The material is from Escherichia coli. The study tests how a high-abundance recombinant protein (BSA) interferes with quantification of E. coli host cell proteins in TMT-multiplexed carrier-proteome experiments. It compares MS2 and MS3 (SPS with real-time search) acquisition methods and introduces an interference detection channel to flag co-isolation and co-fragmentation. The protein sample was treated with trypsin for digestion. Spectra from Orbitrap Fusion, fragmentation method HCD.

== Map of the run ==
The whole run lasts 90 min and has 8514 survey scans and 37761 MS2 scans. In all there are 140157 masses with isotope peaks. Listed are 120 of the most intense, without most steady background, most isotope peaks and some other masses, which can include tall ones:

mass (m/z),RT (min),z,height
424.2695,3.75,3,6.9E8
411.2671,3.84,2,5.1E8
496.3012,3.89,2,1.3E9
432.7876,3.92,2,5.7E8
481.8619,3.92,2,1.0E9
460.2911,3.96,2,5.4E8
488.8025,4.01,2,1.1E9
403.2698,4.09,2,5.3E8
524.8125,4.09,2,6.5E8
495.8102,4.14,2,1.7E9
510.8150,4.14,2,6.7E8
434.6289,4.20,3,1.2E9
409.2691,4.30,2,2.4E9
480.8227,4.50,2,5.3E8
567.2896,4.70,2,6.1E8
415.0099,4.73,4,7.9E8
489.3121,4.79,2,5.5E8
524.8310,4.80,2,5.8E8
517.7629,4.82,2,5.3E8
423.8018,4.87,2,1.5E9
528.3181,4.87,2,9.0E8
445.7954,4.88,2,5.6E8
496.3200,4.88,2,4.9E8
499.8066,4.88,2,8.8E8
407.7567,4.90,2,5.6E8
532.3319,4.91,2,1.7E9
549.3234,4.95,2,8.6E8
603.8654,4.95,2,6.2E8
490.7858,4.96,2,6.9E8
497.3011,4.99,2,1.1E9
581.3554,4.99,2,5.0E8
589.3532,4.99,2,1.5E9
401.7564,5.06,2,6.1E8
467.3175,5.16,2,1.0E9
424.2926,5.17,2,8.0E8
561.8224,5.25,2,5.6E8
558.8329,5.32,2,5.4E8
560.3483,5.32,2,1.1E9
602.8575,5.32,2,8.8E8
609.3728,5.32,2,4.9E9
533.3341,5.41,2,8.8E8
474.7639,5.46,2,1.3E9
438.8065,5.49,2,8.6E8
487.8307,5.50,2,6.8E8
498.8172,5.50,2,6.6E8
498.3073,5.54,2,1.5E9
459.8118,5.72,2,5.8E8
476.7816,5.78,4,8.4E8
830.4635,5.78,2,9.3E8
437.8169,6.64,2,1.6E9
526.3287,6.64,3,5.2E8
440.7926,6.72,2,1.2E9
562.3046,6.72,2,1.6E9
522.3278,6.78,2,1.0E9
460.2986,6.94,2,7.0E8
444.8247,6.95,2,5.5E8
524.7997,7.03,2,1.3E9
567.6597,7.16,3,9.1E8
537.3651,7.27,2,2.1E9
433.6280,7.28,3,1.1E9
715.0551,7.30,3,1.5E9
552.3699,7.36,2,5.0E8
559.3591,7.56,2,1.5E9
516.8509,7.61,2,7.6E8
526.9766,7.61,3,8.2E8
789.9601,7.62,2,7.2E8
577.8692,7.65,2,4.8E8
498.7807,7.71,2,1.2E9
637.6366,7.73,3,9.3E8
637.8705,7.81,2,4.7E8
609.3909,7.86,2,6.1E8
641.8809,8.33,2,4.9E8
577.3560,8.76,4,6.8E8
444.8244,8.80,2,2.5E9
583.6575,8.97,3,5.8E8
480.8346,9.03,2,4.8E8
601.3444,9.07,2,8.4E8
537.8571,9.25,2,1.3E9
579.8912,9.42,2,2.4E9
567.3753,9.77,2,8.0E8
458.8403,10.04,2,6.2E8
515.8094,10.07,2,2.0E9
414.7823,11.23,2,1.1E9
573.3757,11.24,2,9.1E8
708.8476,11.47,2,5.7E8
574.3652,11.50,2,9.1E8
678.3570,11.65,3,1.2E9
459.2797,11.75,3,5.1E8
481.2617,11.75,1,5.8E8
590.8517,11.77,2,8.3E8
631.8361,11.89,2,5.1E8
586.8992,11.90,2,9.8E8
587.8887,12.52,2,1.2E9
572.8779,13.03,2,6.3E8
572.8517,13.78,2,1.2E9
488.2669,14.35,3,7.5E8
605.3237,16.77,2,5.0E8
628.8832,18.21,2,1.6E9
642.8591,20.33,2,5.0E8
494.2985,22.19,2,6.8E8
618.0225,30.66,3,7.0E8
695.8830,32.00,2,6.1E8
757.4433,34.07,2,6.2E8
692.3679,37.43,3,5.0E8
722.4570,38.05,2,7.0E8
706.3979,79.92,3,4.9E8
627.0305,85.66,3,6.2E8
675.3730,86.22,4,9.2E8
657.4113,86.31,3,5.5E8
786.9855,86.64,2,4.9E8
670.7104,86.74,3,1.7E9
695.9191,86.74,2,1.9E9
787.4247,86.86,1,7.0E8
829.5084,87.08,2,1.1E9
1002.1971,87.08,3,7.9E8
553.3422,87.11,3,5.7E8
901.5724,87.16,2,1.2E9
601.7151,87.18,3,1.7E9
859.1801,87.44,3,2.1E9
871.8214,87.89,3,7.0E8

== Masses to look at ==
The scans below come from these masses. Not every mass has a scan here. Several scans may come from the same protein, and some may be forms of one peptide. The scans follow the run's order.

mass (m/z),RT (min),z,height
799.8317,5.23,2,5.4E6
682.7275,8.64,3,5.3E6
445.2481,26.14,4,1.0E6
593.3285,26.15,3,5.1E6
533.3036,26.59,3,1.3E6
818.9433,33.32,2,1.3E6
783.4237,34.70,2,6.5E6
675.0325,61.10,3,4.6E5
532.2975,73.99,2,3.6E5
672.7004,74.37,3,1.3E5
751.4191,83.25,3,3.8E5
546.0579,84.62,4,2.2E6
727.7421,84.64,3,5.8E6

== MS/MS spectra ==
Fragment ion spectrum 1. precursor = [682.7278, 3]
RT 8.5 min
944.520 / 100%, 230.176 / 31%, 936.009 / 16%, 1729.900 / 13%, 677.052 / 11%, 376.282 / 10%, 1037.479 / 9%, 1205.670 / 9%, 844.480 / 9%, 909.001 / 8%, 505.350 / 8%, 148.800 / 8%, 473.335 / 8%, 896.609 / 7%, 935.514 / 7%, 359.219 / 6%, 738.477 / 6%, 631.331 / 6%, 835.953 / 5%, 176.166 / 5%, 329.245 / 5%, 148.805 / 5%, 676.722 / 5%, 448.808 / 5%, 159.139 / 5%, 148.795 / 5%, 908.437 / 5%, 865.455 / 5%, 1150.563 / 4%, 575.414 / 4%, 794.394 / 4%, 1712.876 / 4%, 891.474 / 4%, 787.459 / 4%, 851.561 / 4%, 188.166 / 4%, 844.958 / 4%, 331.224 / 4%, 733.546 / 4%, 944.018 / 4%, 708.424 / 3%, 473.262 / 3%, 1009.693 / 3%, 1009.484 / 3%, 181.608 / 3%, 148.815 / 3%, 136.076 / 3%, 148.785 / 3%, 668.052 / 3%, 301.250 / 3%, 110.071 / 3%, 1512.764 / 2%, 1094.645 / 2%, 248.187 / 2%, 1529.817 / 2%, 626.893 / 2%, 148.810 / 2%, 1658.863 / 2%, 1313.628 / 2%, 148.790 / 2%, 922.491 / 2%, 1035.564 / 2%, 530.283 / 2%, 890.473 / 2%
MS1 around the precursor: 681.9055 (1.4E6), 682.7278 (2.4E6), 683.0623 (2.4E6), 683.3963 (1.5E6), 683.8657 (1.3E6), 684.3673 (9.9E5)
Match: [TMT6plex]-ENGTYNEIYK[TMT6plex]K[TMT6plex] - 99%
Protein: Glutamine-binding periplasmic protein (glnH, P0AEQ5)
Marked peaks:
944.520 / 100% = none, 230.176 / 31% = none, 936.009 / 16% = none, 1729.900 / 13% = none, 677.052 / 11% = parent-NH3^3, 376.282 / 10% = y1, 1037.479 / 9% = b7, 1205.670 / 9% = none, 844.480 / 9% = y10^2, 909.001 / 8% = none, 505.350 / 8% = y4^2, 148.800 / 8% = none, 473.335 / 8% = none, 896.609 / 7% = y3, 935.514 / 7% = none, 359.219 / 6% = b1, 738.477 / 6% = none, 631.331 / 6% = b4, 835.953 / 5% = b10^2, 176.166 / 5% = none, 329.245 / 5% = none, 148.805 / 5% = none, 676.722 / 5% = parent-H2O^3, 448.808 / 5% = y3^2, 159.139 / 5% = none, 148.795 / 5% = none, 908.437 / 5% = b6, 865.455 / 5% = none, 1150.563 / 4% = b8, 575.414 / 4% = none, 794.394 / 4% = b5, 1712.876 / 4% = none, 891.474 / 4% = none, 787.459 / 4% = y9^2, 851.561 / 4% = none, 188.166 / 4% = none, 844.958 / 4% = none, 331.224 / 4% = a1, 733.546 / 4% = y2, 944.018 / 4% = none, 708.424 / 3% = y7^2, 473.262 / 3% = b2, 1009.693 / 3% = y4, 1009.484 / 3% = a7, 181.608 / 3% = none, 148.815 / 3% = none, 136.076 / 3% = Imm-Y, 148.785 / 3% = none, 668.052 / 3% = none, 301.250 / 3% = none, 110.071 / 3% = none, 1512.764 / 2% = none, 1094.645 / 2% = none, 248.187 / 2% = none, 1529.817 / 2% = none, 626.893 / 2% = y6^2, 148.810 / 2% = none, 1658.863 / 2% = none, 1313.628 / 2% = b9, 148.790 / 2% = none, 922.491 / 2% = none, 1035.564 / 2% = none, 530.283 / 2% = b3, 890.473 / 2% = none

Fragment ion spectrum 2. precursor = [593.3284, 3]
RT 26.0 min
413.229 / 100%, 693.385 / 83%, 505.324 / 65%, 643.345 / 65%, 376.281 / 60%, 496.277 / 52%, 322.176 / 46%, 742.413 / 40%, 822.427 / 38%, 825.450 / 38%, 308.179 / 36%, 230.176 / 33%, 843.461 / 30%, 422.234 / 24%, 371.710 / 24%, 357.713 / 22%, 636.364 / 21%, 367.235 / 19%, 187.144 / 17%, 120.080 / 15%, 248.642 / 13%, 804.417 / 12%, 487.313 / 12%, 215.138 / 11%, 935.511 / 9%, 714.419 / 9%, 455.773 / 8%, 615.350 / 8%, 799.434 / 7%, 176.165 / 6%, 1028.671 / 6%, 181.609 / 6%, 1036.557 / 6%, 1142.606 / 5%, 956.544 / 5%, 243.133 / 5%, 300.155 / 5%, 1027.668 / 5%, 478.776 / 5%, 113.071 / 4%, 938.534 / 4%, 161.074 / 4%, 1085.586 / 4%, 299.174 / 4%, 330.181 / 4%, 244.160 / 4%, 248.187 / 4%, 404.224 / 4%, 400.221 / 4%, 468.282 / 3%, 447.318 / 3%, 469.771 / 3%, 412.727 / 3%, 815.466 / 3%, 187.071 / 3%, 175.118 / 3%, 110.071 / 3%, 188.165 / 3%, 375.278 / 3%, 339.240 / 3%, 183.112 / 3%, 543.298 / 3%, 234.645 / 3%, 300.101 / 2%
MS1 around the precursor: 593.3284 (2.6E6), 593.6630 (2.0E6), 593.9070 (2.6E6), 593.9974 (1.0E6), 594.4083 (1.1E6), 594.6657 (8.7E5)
Match: [TMT6plex]-HEFVTLEGMEK[TMT6plex] - 99%
Protein: Peptidase T (pepT, P65804)
Marked peaks:
413.229 / 100% = b5-H2O^2, 693.385 / 83% = y4, 505.324 / 65% = y2, 643.345 / 65% = b3, 376.281 / 60% = y1, 496.277 / 52% = b2, 322.176 / 46% = b3^2, 742.413 / 40% = b4, 822.427 / 38% = y5, 825.450 / 38% = b5-H2O, 308.179 / 36% = none, 230.176 / 33% = none, 843.461 / 30% = b5, 422.234 / 24% = b5^2, 371.710 / 24% = b4^2, 357.713 / 22% = none, 636.364 / 21% = y3, 367.235 / 19% = b1, 187.144 / 17% = internal TL-CO, 120.080 / 15% = Imm-F, 248.642 / 13% = b2^2, 804.417 / 12% = y5-H2O, 487.313 / 12% = y2-H2O, 215.138 / 11% = internal TL, 935.511 / 9% = y6, 714.419 / 9% = a4, 455.773 / 8% = none, 615.350 / 8% = a3, 799.434 / 7% = none, 176.165 / 6% = none, 1028.671 / 6% = none, 181.609 / 6% = none, 1036.557 / 6% = y7, 1142.606 / 5% = b8, 956.544 / 5% = b6, 243.133 / 5% = internal LE, 300.155 / 5% = internal LEG, 1027.668 / 5% = none, 478.776 / 5% = b6^2, 113.071 / 4% = none, 938.534 / 4% = b6-H2O, 161.074 / 4% = none, 1085.586 / 4% = b7, 299.174 / 4% = none, 330.181 / 4% = none, 244.160 / 4% = y2-H2O^2, 248.187 / 4% = none, 404.224 / 4% = none, 400.221 / 4% = none, 468.282 / 3% = a2, 447.318 / 3% = none, 469.771 / 3% = b6-H2O^2, 412.727 / 3% = none, 815.466 / 3% = a5, 187.071 / 3% = internal EG, 175.118 / 3% = none, 110.071 / 3% = Imm-H, 188.165 / 3% = none, 375.278 / 3% = none, 339.240 / 3% = a1, 183.112 / 3% = none, 543.298 / 3% = b7^2, 234.645 / 3% = none, 300.101 / 2% = none

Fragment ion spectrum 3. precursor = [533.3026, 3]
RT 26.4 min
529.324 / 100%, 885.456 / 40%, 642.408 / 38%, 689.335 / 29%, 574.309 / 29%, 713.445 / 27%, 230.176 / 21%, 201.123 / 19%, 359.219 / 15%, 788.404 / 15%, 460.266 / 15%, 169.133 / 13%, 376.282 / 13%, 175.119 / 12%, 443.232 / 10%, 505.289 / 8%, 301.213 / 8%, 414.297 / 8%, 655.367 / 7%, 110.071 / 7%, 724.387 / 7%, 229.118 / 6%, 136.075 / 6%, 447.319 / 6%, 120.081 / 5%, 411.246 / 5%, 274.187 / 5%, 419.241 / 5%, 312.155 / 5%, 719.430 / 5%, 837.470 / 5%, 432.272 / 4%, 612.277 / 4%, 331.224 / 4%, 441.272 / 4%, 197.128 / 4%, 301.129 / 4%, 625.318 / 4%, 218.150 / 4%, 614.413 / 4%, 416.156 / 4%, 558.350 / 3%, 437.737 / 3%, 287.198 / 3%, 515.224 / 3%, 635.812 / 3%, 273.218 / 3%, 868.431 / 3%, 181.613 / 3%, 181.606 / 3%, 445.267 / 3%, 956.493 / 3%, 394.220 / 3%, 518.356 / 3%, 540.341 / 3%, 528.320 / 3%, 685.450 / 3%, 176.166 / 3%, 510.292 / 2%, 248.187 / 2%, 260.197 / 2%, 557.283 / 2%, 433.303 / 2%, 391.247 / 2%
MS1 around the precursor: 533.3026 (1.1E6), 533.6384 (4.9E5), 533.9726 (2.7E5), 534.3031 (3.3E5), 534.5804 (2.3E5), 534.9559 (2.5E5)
Match: [TMT6plex]-AIDIAPVDYHVR - 99%
Protein: Esterase YbfF (ybfF, P75736)
Marked peaks:
529.324 / 100% = none, 885.456 / 40% = y7, 642.408 / 38% = b4, 689.335 / 29% = y5, 574.309 / 29% = y4, 713.445 / 27% = b5, 230.176 / 21% = none, 201.123 / 19% = internal ID-CO, 359.219 / 15% = none, 788.404 / 15% = y6, 460.266 / 15% = none, 169.133 / 13% = internal PV-CO, 376.282 / 13% = none, 175.119 / 12% = y1, 443.232 / 10% = y7^2, 505.289 / 8% = none, 301.213 / 8% = none, 414.297 / 8% = none, 655.367 / 7% = none, 110.071 / 7% = Imm-H, 724.387 / 7% = none, 229.118 / 6% = internal ID, 136.075 / 6% = Imm-Y, 447.319 / 6% = none, 120.081 / 5% = none, 411.246 / 5% = y3, 274.187 / 5% = y2, 419.241 / 5% = none, 312.155 / 5% = internal PVD, 719.430 / 5% = none, 837.470 / 5% = none, 432.272 / 4% = none, 612.277 / 4% = internal PVDYH, 331.224 / 4% = none, 441.272 / 4% = none, 197.128 / 4% = internal PV, 301.129 / 4% = internal YH, 625.318 / 4% = none, 218.150 / 4% = none, 614.413 / 4% = none, 416.156 / 4% = internal DYH, 558.350 / 3% = none, 437.737 / 3% = none, 287.198 / 3% = none, 515.224 / 3% = internal VDYH, 635.812 / 3% = none, 273.218 / 3% = none, 868.431 / 3% = y7-NH3, 181.613 / 3% = none, 181.606 / 3% = none, 445.267 / 3% = none, 956.493 / 3% = y8, 394.220 / 3% = y3-NH3, 518.356 / 3% = none, 540.341 / 3% = none, 528.320 / 3% = none, 685.450 / 3% = none, 176.166 / 3% = none, 510.292 / 2% = none, 248.187 / 2% = none, 260.197 / 2% = none, 557.283 / 2% = y4-NH3, 433.303 / 2% = none, 391.247 / 2% = none

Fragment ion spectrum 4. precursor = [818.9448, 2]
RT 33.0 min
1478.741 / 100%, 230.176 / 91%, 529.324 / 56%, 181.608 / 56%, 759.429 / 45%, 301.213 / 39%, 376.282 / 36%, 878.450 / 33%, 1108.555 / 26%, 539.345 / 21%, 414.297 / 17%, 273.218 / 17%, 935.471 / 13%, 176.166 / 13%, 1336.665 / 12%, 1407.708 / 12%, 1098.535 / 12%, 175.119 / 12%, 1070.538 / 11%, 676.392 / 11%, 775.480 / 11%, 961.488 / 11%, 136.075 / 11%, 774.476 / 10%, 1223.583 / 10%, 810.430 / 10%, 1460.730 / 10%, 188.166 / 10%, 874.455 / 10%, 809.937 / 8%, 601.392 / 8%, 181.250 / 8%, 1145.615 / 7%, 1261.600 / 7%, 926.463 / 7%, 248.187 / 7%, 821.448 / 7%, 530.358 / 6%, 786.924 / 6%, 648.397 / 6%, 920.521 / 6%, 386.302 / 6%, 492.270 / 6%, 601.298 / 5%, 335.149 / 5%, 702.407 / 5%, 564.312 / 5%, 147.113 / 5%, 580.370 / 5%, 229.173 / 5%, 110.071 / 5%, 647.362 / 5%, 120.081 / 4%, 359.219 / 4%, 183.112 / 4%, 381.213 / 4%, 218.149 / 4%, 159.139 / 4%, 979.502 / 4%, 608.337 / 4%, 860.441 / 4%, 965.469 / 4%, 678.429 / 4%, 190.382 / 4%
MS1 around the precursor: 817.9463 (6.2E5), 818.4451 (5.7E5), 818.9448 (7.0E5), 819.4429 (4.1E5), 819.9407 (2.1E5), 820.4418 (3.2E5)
Match: [TMT6plex]-AIDFSDGYYK[TMT6plex] - 99%
Protein: Glutamine-binding periplasmic protein (glnH, P0AEQ5)
Marked peaks:
1478.741 / 100% = none, 230.176 / 91% = none, 529.324 / 56% = b3, 181.608 / 56% = none, 759.429 / 45% = y4, 301.213 / 39% = b1, 376.282 / 36% = y1, 878.450 / 33% = b6, 1108.555 / 26% = y7, 539.345 / 21% = y2, 414.297 / 17% = b2, 273.218 / 17% = a1, 935.471 / 13% = b7, 176.166 / 13% = none, 1336.665 / 12% = y9, 1407.708 / 12% = none, 1098.535 / 12% = b8, 175.119 / 12% = none, 1070.538 / 11% = a8, 676.392 / 11% = b4, 775.480 / 11% = none, 961.488 / 11% = y6, 136.075 / 11% = Imm-Y, 774.476 / 10% = none, 1223.583 / 10% = y8, 810.430 / 10% = parent-NH3^2, 1460.730 / 10% = none, 188.166 / 10% = none, 874.455 / 10% = y5, 809.937 / 8% = parent-H2O^2, 601.392 / 8% = none, 181.250 / 8% = none, 1145.615 / 7% = none, 1261.600 / 7% = b9, 926.463 / 7% = none, 248.187 / 7% = none, 821.448 / 7% = none, 530.358 / 6% = none, 786.924 / 6% = none, 648.397 / 6% = a4, 920.521 / 6% = none, 386.302 / 6% = a2, 492.270 / 6% = none, 601.298 / 5% = none, 335.149 / 5% = none, 702.407 / 5% = y3, 564.312 / 5% = none, 147.113 / 5% = none, 580.370 / 5% = none, 229.173 / 5% = none, 110.071 / 5% = none, 647.362 / 5% = none, 120.081 / 4% = Imm-F, 359.219 / 4% = none, 183.112 / 4% = none, 381.213 / 4% = none, 218.149 / 4% = none, 159.139 / 4% = none, 979.502 / 4% = none, 608.337 / 4% = none, 860.441 / 4% = b6-H2O, 965.469 / 4% = none, 678.429 / 4% = none, 190.382 / 4% = none

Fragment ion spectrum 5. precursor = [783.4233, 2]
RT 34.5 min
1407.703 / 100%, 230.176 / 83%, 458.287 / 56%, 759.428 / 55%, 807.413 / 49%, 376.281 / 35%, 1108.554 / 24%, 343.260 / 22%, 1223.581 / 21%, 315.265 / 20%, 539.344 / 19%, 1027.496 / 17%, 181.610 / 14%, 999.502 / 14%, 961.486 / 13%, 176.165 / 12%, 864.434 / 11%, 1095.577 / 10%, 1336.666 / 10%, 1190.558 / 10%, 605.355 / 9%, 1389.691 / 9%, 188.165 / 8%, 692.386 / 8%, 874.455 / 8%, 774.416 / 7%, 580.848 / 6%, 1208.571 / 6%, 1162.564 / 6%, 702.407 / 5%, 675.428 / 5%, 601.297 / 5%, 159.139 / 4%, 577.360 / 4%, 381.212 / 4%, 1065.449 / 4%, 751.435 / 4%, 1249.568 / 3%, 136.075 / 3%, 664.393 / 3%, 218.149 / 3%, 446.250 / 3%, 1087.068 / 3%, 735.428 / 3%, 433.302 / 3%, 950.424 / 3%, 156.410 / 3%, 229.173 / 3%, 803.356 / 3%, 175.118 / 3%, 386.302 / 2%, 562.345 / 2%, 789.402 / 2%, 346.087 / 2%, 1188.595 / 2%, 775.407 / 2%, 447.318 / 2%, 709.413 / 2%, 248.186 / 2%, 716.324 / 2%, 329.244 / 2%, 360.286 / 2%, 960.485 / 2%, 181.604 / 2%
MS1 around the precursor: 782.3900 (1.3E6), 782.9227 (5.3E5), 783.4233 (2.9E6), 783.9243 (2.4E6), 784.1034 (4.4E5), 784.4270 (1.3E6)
Relative to scan 4, this peptide measures about 71.04 Da lighter. Recurring here: that scan's y1, y2, y3, y4, y5, y6, y7 and y8. Shifted by that mass: that scan's b2 to 343.260 (b1 here), b3 to 458.287 (b2 here), b4 to 605.355 (b3 here), b6 to 807.413 (b5 here), b7 to 864.434 (b6 here).
Match: [TMT6plex]-IDFSDGYYK[TMT6plex] - 99%
Protein: Glutamine-binding periplasmic protein (glnH, P0AEQ5)
Marked peaks:
1407.703 / 100% = none, 230.176 / 83% = none, 458.287 / 56% = b2, 759.428 / 55% = y4, 807.413 / 49% = b5, 376.281 / 35% = y1, 1108.554 / 24% = y7, 343.260 / 22% = b1, 1223.581 / 21% = y8, 315.265 / 20% = a1, 539.344 / 19% = y2, 1027.496 / 17% = b7, 181.610 / 14% = none, 999.502 / 14% = a7, 961.486 / 13% = y6, 176.165 / 12% = none, 864.434 / 11% = b6, 1095.577 / 10% = none, 1336.666 / 10% = none, 1190.558 / 10% = b8, 605.355 / 9% = b3, 1389.691 / 9% = none, 188.165 / 8% = none, 692.386 / 8% = b4, 874.455 / 8% = y5, 774.416 / 7% = parent-H2O^2, 580.848 / 6% = none, 1208.571 / 6% = none, 1162.564 / 6% = a8, 702.407 / 5% = y3, 675.428 / 5% = none, 601.297 / 5% = none, 159.139 / 4% = none, 577.360 / 4% = a3, 381.212 / 4% = none, 1065.449 / 4% = none, 751.435 / 4% = none, 1249.568 / 3% = none, 136.075 / 3% = Imm-Y, 664.393 / 3% = a4, 218.149 / 3% = none, 446.250 / 3% = none, 1087.068 / 3% = none, 735.428 / 3% = none, 433.302 / 3% = none, 950.424 / 3% = none, 156.410 / 3% = none, 229.173 / 3% = none, 803.356 / 3% = none, 175.118 / 3% = none, 386.302 / 2% = none, 562.345 / 2% = none, 789.402 / 2% = b5-H2O, 346.087 / 2% = none, 1188.595 / 2% = none, 775.407 / 2% = none, 447.318 / 2% = none, 709.413 / 2% = none, 248.186 / 2% = none, 716.324 / 2% = none, 329.244 / 2% = none, 360.286 / 2% = none, 960.485 / 2% = none, 181.604 / 2% = none

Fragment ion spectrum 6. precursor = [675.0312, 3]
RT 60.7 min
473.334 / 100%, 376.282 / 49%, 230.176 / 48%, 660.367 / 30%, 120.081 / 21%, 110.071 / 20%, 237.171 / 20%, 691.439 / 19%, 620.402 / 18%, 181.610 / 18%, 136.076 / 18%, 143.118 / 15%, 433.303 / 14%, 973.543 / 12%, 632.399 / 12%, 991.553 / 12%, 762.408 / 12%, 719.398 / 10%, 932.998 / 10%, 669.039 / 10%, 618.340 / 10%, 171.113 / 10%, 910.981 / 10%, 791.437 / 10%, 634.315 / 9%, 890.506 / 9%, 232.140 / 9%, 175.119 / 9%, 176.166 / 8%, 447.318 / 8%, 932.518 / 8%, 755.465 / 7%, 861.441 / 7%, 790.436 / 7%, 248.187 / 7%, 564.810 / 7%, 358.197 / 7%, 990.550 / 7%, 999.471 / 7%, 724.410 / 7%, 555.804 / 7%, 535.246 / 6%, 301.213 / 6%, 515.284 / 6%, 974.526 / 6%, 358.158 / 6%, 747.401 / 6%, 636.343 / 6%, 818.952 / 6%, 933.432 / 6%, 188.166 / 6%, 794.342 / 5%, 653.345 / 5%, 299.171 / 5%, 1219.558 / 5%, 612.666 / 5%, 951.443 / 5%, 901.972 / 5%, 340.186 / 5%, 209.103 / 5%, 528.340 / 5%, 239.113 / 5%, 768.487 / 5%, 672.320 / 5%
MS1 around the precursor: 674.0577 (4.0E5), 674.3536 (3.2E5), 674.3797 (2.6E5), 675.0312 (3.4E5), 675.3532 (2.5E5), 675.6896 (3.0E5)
Match: AVGDSLEAQQYGIAFPK[TMT6plex] - 99%
Protein: Glutamine-binding periplasmic protein (glnH, P0AEQ5)
Marked peaks:
473.334 / 100% = y2, 376.282 / 49% = y1, 230.176 / 48% = none, 660.367 / 30% = none, 120.081 / 21% = Imm-F, 110.071 / 20% = none, 237.171 / 20% = y2^2, 691.439 / 19% = y4, 620.402 / 18% = y3, 181.610 / 18% = none, 136.076 / 18% = Imm-Y, 143.118 / 15% = a2, 433.303 / 14% = none, 973.543 / 12% = none, 632.399 / 12% = none, 991.553 / 12% = none, 762.408 / 12% = none, 719.398 / 10% = none, 932.998 / 10% = none, 669.039 / 10% = parent-H2O^3, 618.340 / 10% = none, 171.113 / 10% = b2, 910.981 / 10% = none, 791.437 / 10% = none, 634.315 / 9% = none, 890.506 / 9% = none, 232.140 / 9% = none, 175.119 / 9% = none, 176.166 / 8% = none, 447.318 / 8% = none, 932.518 / 8% = none, 755.465 / 7% = none, 861.441 / 7% = none, 790.436 / 7% = none, 248.187 / 7% = none, 564.810 / 7% = none, 358.197 / 7% = none, 990.550 / 7% = none, 999.471 / 7% = b10, 724.410 / 7% = none, 555.804 / 7% = none, 535.246 / 6% = none, 301.213 / 6% = none, 515.284 / 6% = none, 974.526 / 6% = none, 358.158 / 6% = none, 747.401 / 6% = none, 636.343 / 6% = none, 818.952 / 6% = none, 933.432 / 6% = none, 188.166 / 6% = none, 794.342 / 5% = none, 653.345 / 5% = none, 299.171 / 5% = none, 1219.558 / 5% = b12, 612.666 / 5% = none, 951.443 / 5% = none, 901.972 / 5% = none, 340.186 / 5% = none, 209.103 / 5% = none, 528.340 / 5% = none, 239.113 / 5% = none, 768.487 / 5% = none, 672.320 / 5% = b7

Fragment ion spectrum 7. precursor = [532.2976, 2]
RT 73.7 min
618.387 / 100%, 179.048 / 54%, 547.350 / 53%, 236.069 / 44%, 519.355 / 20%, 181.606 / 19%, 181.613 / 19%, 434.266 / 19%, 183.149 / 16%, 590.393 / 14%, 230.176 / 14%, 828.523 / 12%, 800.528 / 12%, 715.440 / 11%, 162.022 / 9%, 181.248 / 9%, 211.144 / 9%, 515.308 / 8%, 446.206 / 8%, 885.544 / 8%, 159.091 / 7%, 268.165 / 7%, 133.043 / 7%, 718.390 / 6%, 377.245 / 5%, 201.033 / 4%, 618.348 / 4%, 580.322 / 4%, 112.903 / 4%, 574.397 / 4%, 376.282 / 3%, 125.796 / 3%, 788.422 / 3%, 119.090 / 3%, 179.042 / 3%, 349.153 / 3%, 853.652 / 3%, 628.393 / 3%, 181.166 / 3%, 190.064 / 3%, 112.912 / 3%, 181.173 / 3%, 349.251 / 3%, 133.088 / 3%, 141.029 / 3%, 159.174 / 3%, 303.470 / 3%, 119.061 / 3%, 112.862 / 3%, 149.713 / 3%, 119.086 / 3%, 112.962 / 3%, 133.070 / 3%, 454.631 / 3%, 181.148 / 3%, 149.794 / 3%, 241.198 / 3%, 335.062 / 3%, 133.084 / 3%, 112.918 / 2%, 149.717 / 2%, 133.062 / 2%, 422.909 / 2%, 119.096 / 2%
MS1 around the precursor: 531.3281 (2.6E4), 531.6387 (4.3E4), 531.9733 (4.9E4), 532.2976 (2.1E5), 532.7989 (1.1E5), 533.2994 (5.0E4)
Match: unidentified

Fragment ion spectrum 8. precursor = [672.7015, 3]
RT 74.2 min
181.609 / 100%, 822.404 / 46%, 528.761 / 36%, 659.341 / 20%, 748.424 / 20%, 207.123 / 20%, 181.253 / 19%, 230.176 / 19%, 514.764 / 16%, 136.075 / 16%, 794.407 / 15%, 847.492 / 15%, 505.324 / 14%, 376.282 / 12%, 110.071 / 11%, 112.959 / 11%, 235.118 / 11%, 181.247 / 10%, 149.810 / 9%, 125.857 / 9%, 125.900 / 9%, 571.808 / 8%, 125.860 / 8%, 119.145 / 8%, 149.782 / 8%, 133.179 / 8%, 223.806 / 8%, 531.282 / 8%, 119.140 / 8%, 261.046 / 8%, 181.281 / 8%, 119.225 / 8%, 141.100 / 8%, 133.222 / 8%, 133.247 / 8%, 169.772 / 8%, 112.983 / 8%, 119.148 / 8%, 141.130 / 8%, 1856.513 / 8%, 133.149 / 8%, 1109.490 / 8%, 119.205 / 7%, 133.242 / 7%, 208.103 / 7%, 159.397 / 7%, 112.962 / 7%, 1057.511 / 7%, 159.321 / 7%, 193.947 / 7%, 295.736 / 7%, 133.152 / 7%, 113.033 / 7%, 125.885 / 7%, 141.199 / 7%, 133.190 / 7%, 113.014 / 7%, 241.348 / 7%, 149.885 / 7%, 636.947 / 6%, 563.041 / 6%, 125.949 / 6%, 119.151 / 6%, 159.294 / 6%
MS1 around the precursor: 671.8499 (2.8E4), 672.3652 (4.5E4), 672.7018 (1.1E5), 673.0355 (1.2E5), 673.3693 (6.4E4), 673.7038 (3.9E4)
Match: [TMT6plex]-WDQYPHIVGWEK[TMT6plex] - 99%
Protein: Esterase YbfF (ybfF, P75736)
Marked peaks:
181.609 / 100% = none, 822.404 / 46% = b4, 528.761 / 36% = b6^2, 659.341 / 20% = b3, 748.424 / 20% = y4, 207.123 / 20% = none, 181.253 / 19% = none, 230.176 / 19% = none, 514.764 / 16% = none, 136.075 / 16% = Imm-Y, 794.407 / 15% = a4, 847.492 / 15% = y5, 505.324 / 14% = y2, 376.282 / 12% = y1, 110.071 / 11% = Imm-H, 112.959 / 11% = none, 235.118 / 11% = none, 181.247 / 10% = none, 149.810 / 9% = none, 125.857 / 9% = none, 125.900 / 9% = none, 571.808 / 8% = none, 125.860 / 8% = none, 119.145 / 8% = none, 149.782 / 8% = none, 133.179 / 8% = none, 223.806 / 8% = none, 531.282 / 8% = b2, 119.140 / 8% = none, 261.046 / 8% = none, 181.281 / 8% = none, 119.225 / 8% = none, 141.100 / 8% = none, 133.222 / 8% = none, 133.247 / 8% = none, 169.772 / 8% = none, 112.983 / 8% = none, 119.148 / 8% = none, 141.130 / 8% = none, 1856.513 / 8% = none, 133.149 / 8% = none, 1109.490 / 8% = none, 119.205 / 7% = none, 133.242 / 7% = none, 208.103 / 7% = none, 159.397 / 7% = none, 112.962 / 7% = none, 1057.511 / 7% = none, 159.321 / 7% = none, 193.947 / 7% = none, 295.736 / 7% = none, 133.152 / 7% = none, 113.033 / 7% = none, 125.885 / 7% = none, 141.199 / 7% = none, 133.190 / 7% = none, 113.014 / 7% = none, 241.348 / 7% = none, 149.885 / 7% = none, 636.947 / 6% = none, 563.041 / 6% = none, 125.949 / 6% = none, 119.151 / 6% = none, 159.294 / 6% = none

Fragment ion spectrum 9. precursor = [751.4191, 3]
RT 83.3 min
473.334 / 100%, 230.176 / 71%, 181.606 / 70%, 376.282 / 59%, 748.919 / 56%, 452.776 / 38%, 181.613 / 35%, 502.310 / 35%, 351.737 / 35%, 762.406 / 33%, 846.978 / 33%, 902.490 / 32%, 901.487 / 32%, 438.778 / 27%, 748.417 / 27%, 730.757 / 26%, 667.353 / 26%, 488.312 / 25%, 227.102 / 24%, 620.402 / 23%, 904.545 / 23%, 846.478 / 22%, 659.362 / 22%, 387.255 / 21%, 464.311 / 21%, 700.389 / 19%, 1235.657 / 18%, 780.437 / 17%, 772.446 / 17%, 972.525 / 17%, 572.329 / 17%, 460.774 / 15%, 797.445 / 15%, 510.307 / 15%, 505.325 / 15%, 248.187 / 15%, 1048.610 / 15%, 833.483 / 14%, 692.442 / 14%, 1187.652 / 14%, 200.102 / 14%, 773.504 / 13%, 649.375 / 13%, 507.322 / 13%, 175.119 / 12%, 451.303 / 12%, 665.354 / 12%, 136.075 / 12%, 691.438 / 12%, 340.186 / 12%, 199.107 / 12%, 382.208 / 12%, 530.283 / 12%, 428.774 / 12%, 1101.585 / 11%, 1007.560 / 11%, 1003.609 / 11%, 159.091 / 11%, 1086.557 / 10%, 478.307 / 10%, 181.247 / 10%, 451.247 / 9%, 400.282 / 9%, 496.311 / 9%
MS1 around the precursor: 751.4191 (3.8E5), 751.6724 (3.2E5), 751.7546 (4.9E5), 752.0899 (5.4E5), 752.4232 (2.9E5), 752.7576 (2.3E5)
Against scan 6, the neutral mass is about 229.16 Da heavier. Recurring here: that scan's y1, y2, y3 and y4. Moved by the same mass: that scan's b2 to 400.282, b7 to 901.487.
Match: [TMT6plex]-AVGDSLEAQQYGIAFPK[TMT6plex] - 99%
Protein: Glutamine-binding periplasmic protein (glnH, P0AEQ5)
Marked peaks:
473.334 / 100% = y2, 230.176 / 71% = none, 181.606 / 70% = none, 376.282 / 59% = y1, 748.919 / 56% = none, 452.776 / 38% = none, 181.613 / 35% = none, 502.310 / 35% = none, 351.737 / 35% = none, 762.406 / 33% = none, 846.978 / 33% = none, 902.490 / 32% = b7 13C, 901.487 / 32% = b7, 438.778 / 27% = none, 748.417 / 27% = none, 730.757 / 26% = none, 667.353 / 26% = none, 488.312 / 25% = none, 227.102 / 24% = none, 620.402 / 23% = y3, 904.545 / 23% = none, 846.478 / 22% = none, 659.362 / 22% = b5, 387.255 / 21% = none, 464.311 / 21% = none, 700.389 / 19% = none, 1235.657 / 18% = none, 780.437 / 17% = none, 772.446 / 17% = b6, 972.525 / 17% = b8, 572.329 / 17% = b4, 460.774 / 15% = none, 797.445 / 15% = y12^2, 510.307 / 15% = none, 505.325 / 15% = none, 248.187 / 15% = none, 1048.610 / 15% = none, 833.483 / 14% = none, 692.442 / 14% = none, 1187.652 / 14% = none, 200.102 / 14% = none, 773.504 / 13% = none, 649.375 / 13% = none, 507.322 / 13% = none, 175.119 / 12% = none, 451.303 / 12% = none, 665.354 / 12% = none, 136.075 / 12% = Imm-Y, 691.438 / 12% = y4, 340.186 / 12% = none, 199.107 / 12% = none, 382.208 / 12% = none, 530.283 / 12% = none, 428.774 / 12% = none, 1101.585 / 11% = none, 1007.560 / 11% = none, 1003.609 / 11% = none, 159.091 / 11% = none, 1086.557 / 10% = none, 478.307 / 10% = none, 181.247 / 10% = none, 451.247 / 9% = none, 400.282 / 9% = b2, 496.311 / 9% = none

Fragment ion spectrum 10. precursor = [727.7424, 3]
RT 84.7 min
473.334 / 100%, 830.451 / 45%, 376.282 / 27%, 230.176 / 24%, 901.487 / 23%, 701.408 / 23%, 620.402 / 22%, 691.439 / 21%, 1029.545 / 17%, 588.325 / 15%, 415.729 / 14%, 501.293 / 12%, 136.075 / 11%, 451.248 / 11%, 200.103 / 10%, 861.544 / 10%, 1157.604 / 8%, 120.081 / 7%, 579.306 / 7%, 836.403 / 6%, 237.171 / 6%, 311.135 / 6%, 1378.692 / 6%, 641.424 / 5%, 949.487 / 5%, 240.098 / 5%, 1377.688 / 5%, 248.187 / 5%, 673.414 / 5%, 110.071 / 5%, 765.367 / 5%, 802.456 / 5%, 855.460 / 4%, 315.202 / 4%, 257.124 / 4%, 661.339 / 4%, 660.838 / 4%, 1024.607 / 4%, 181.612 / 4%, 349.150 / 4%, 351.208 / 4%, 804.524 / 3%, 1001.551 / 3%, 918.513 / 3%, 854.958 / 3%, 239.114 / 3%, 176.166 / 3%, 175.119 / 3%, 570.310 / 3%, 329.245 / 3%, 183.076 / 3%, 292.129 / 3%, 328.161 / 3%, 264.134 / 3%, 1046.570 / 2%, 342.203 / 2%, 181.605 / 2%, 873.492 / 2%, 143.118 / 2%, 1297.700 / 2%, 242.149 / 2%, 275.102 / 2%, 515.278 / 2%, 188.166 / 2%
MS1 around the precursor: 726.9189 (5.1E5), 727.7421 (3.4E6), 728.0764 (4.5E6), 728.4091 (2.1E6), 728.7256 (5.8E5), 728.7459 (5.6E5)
Relative to scan 9, the neutral mass is about 71.03 Da lighter. Recurring here: that scan's y1, y2, y3 and y4. Moved by the same mass: scan 9's b2 to 329.245 (b1 here), b4 to 501.293 (b3 here), b5 to 588.325 (b4 here), b6 to 701.408 (b5 here), b7 to 830.451 (b6 here).
Match: [TMT6plex]-VGDSLEAQQYGIAFPK[TMT6plex] - 99%
Protein: Glutamine-binding periplasmic protein (glnH, P0AEQ5)
Marked peaks:
473.334 / 100% = y2, 830.451 / 45% = b6, 376.282 / 27% = y1, 230.176 / 24% = none, 901.487 / 23% = b7, 701.408 / 23% = b5, 620.402 / 22% = y3, 691.439 / 21% = y4, 1029.545 / 17% = b8, 588.325 / 15% = b4, 415.729 / 14% = none, 501.293 / 12% = b3, 136.075 / 11% = Imm-Y, 451.248 / 11% = none, 200.103 / 10% = internal AQ, 861.544 / 10% = y6, 1157.604 / 8% = b9, 120.081 / 7% = Imm-F, 579.306 / 7% = none, 836.403 / 6% = none, 237.171 / 6% = y2^2, 311.135 / 6% = none, 1378.692 / 6% = b11 13C, 641.424 / 5% = none, 949.487 / 5% = none, 240.098 / 5% = none, 1377.688 / 5% = b11, 248.187 / 5% = none, 673.414 / 5% = a5, 110.071 / 5% = none, 765.367 / 5% = none, 802.456 / 5% = a6, 855.460 / 4% = none, 315.202 / 4% = none, 257.124 / 4% = internal QQ, 661.339 / 4% = none, 660.838 / 4% = none, 1024.607 / 4% = y7, 181.612 / 4% = none, 349.150 / 4% = none, 351.208 / 4% = none, 804.524 / 3% = y5, 1001.551 / 3% = a8, 918.513 / 3% = none, 854.958 / 3% = none, 239.114 / 3% = none, 176.166 / 3% = none, 175.119 / 3% = none, 570.310 / 3% = b4-H2O, 329.245 / 3% = b1, 183.076 / 3% = none, 292.129 / 3% = internal QY, 328.161 / 3% = internal AQQ, 264.134 / 3% = internal QY-CO, 1046.570 / 2% = none, 342.203 / 2% = none, 181.605 / 2% = none, 873.492 / 2% = a7, 143.118 / 2% = none, 1297.700 / 2% = none, 242.149 / 2% = internal GIA, 275.102 / 2% = none, 515.278 / 2% = none, 188.166 / 2% = none

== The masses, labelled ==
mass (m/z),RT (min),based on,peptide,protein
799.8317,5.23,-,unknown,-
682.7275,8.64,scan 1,[TMT6plex]-ENGTYNEIYK[TMT6plex]K[TMT6plex],glnH
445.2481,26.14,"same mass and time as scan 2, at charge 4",[TMT6plex]-HEFVTLEGMEK[TMT6plex],pepT
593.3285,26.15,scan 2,[TMT6plex]-HEFVTLEGMEK[TMT6plex],pepT
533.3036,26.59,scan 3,[TMT6plex]-AIDIAPVDYHVR,ybfF
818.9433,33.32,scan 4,[TMT6plex]-AIDFSDGYYK[TMT6plex],glnH
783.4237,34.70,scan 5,[TMT6plex]-IDFSDGYYK[TMT6plex],glnH
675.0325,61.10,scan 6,AVGDSLEAQQYGIAFPK[TMT6plex],glnH
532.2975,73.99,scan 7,unknown,-
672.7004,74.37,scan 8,[TMT6plex]-WDQYPHIVGWEK[TMT6plex],ybfF
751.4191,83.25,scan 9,[TMT6plex]-AVGDSLEAQQYGIAFPK[TMT6plex],glnH
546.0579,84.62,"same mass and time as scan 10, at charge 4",[TMT6plex]-VGDSLEAQQYGIAFPK[TMT6plex],glnH
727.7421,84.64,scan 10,[TMT6plex]-VGDSLEAQQYGIAFPK[TMT6plex],glnH

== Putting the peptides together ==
- Scans 1, 4, 5, 6, 9 and 10: 5 peptides of Glutamine-binding periplasmic protein (glnH, P0AEQ5). These scans cover residues 100-109, 197-213 and 231-241 of its 248 residues.
- Scans 3 and 8: 2 peptides of Esterase YbfF (ybfF, P75736). These scans cover residues 111-122 and 179-190 of its 254 residues.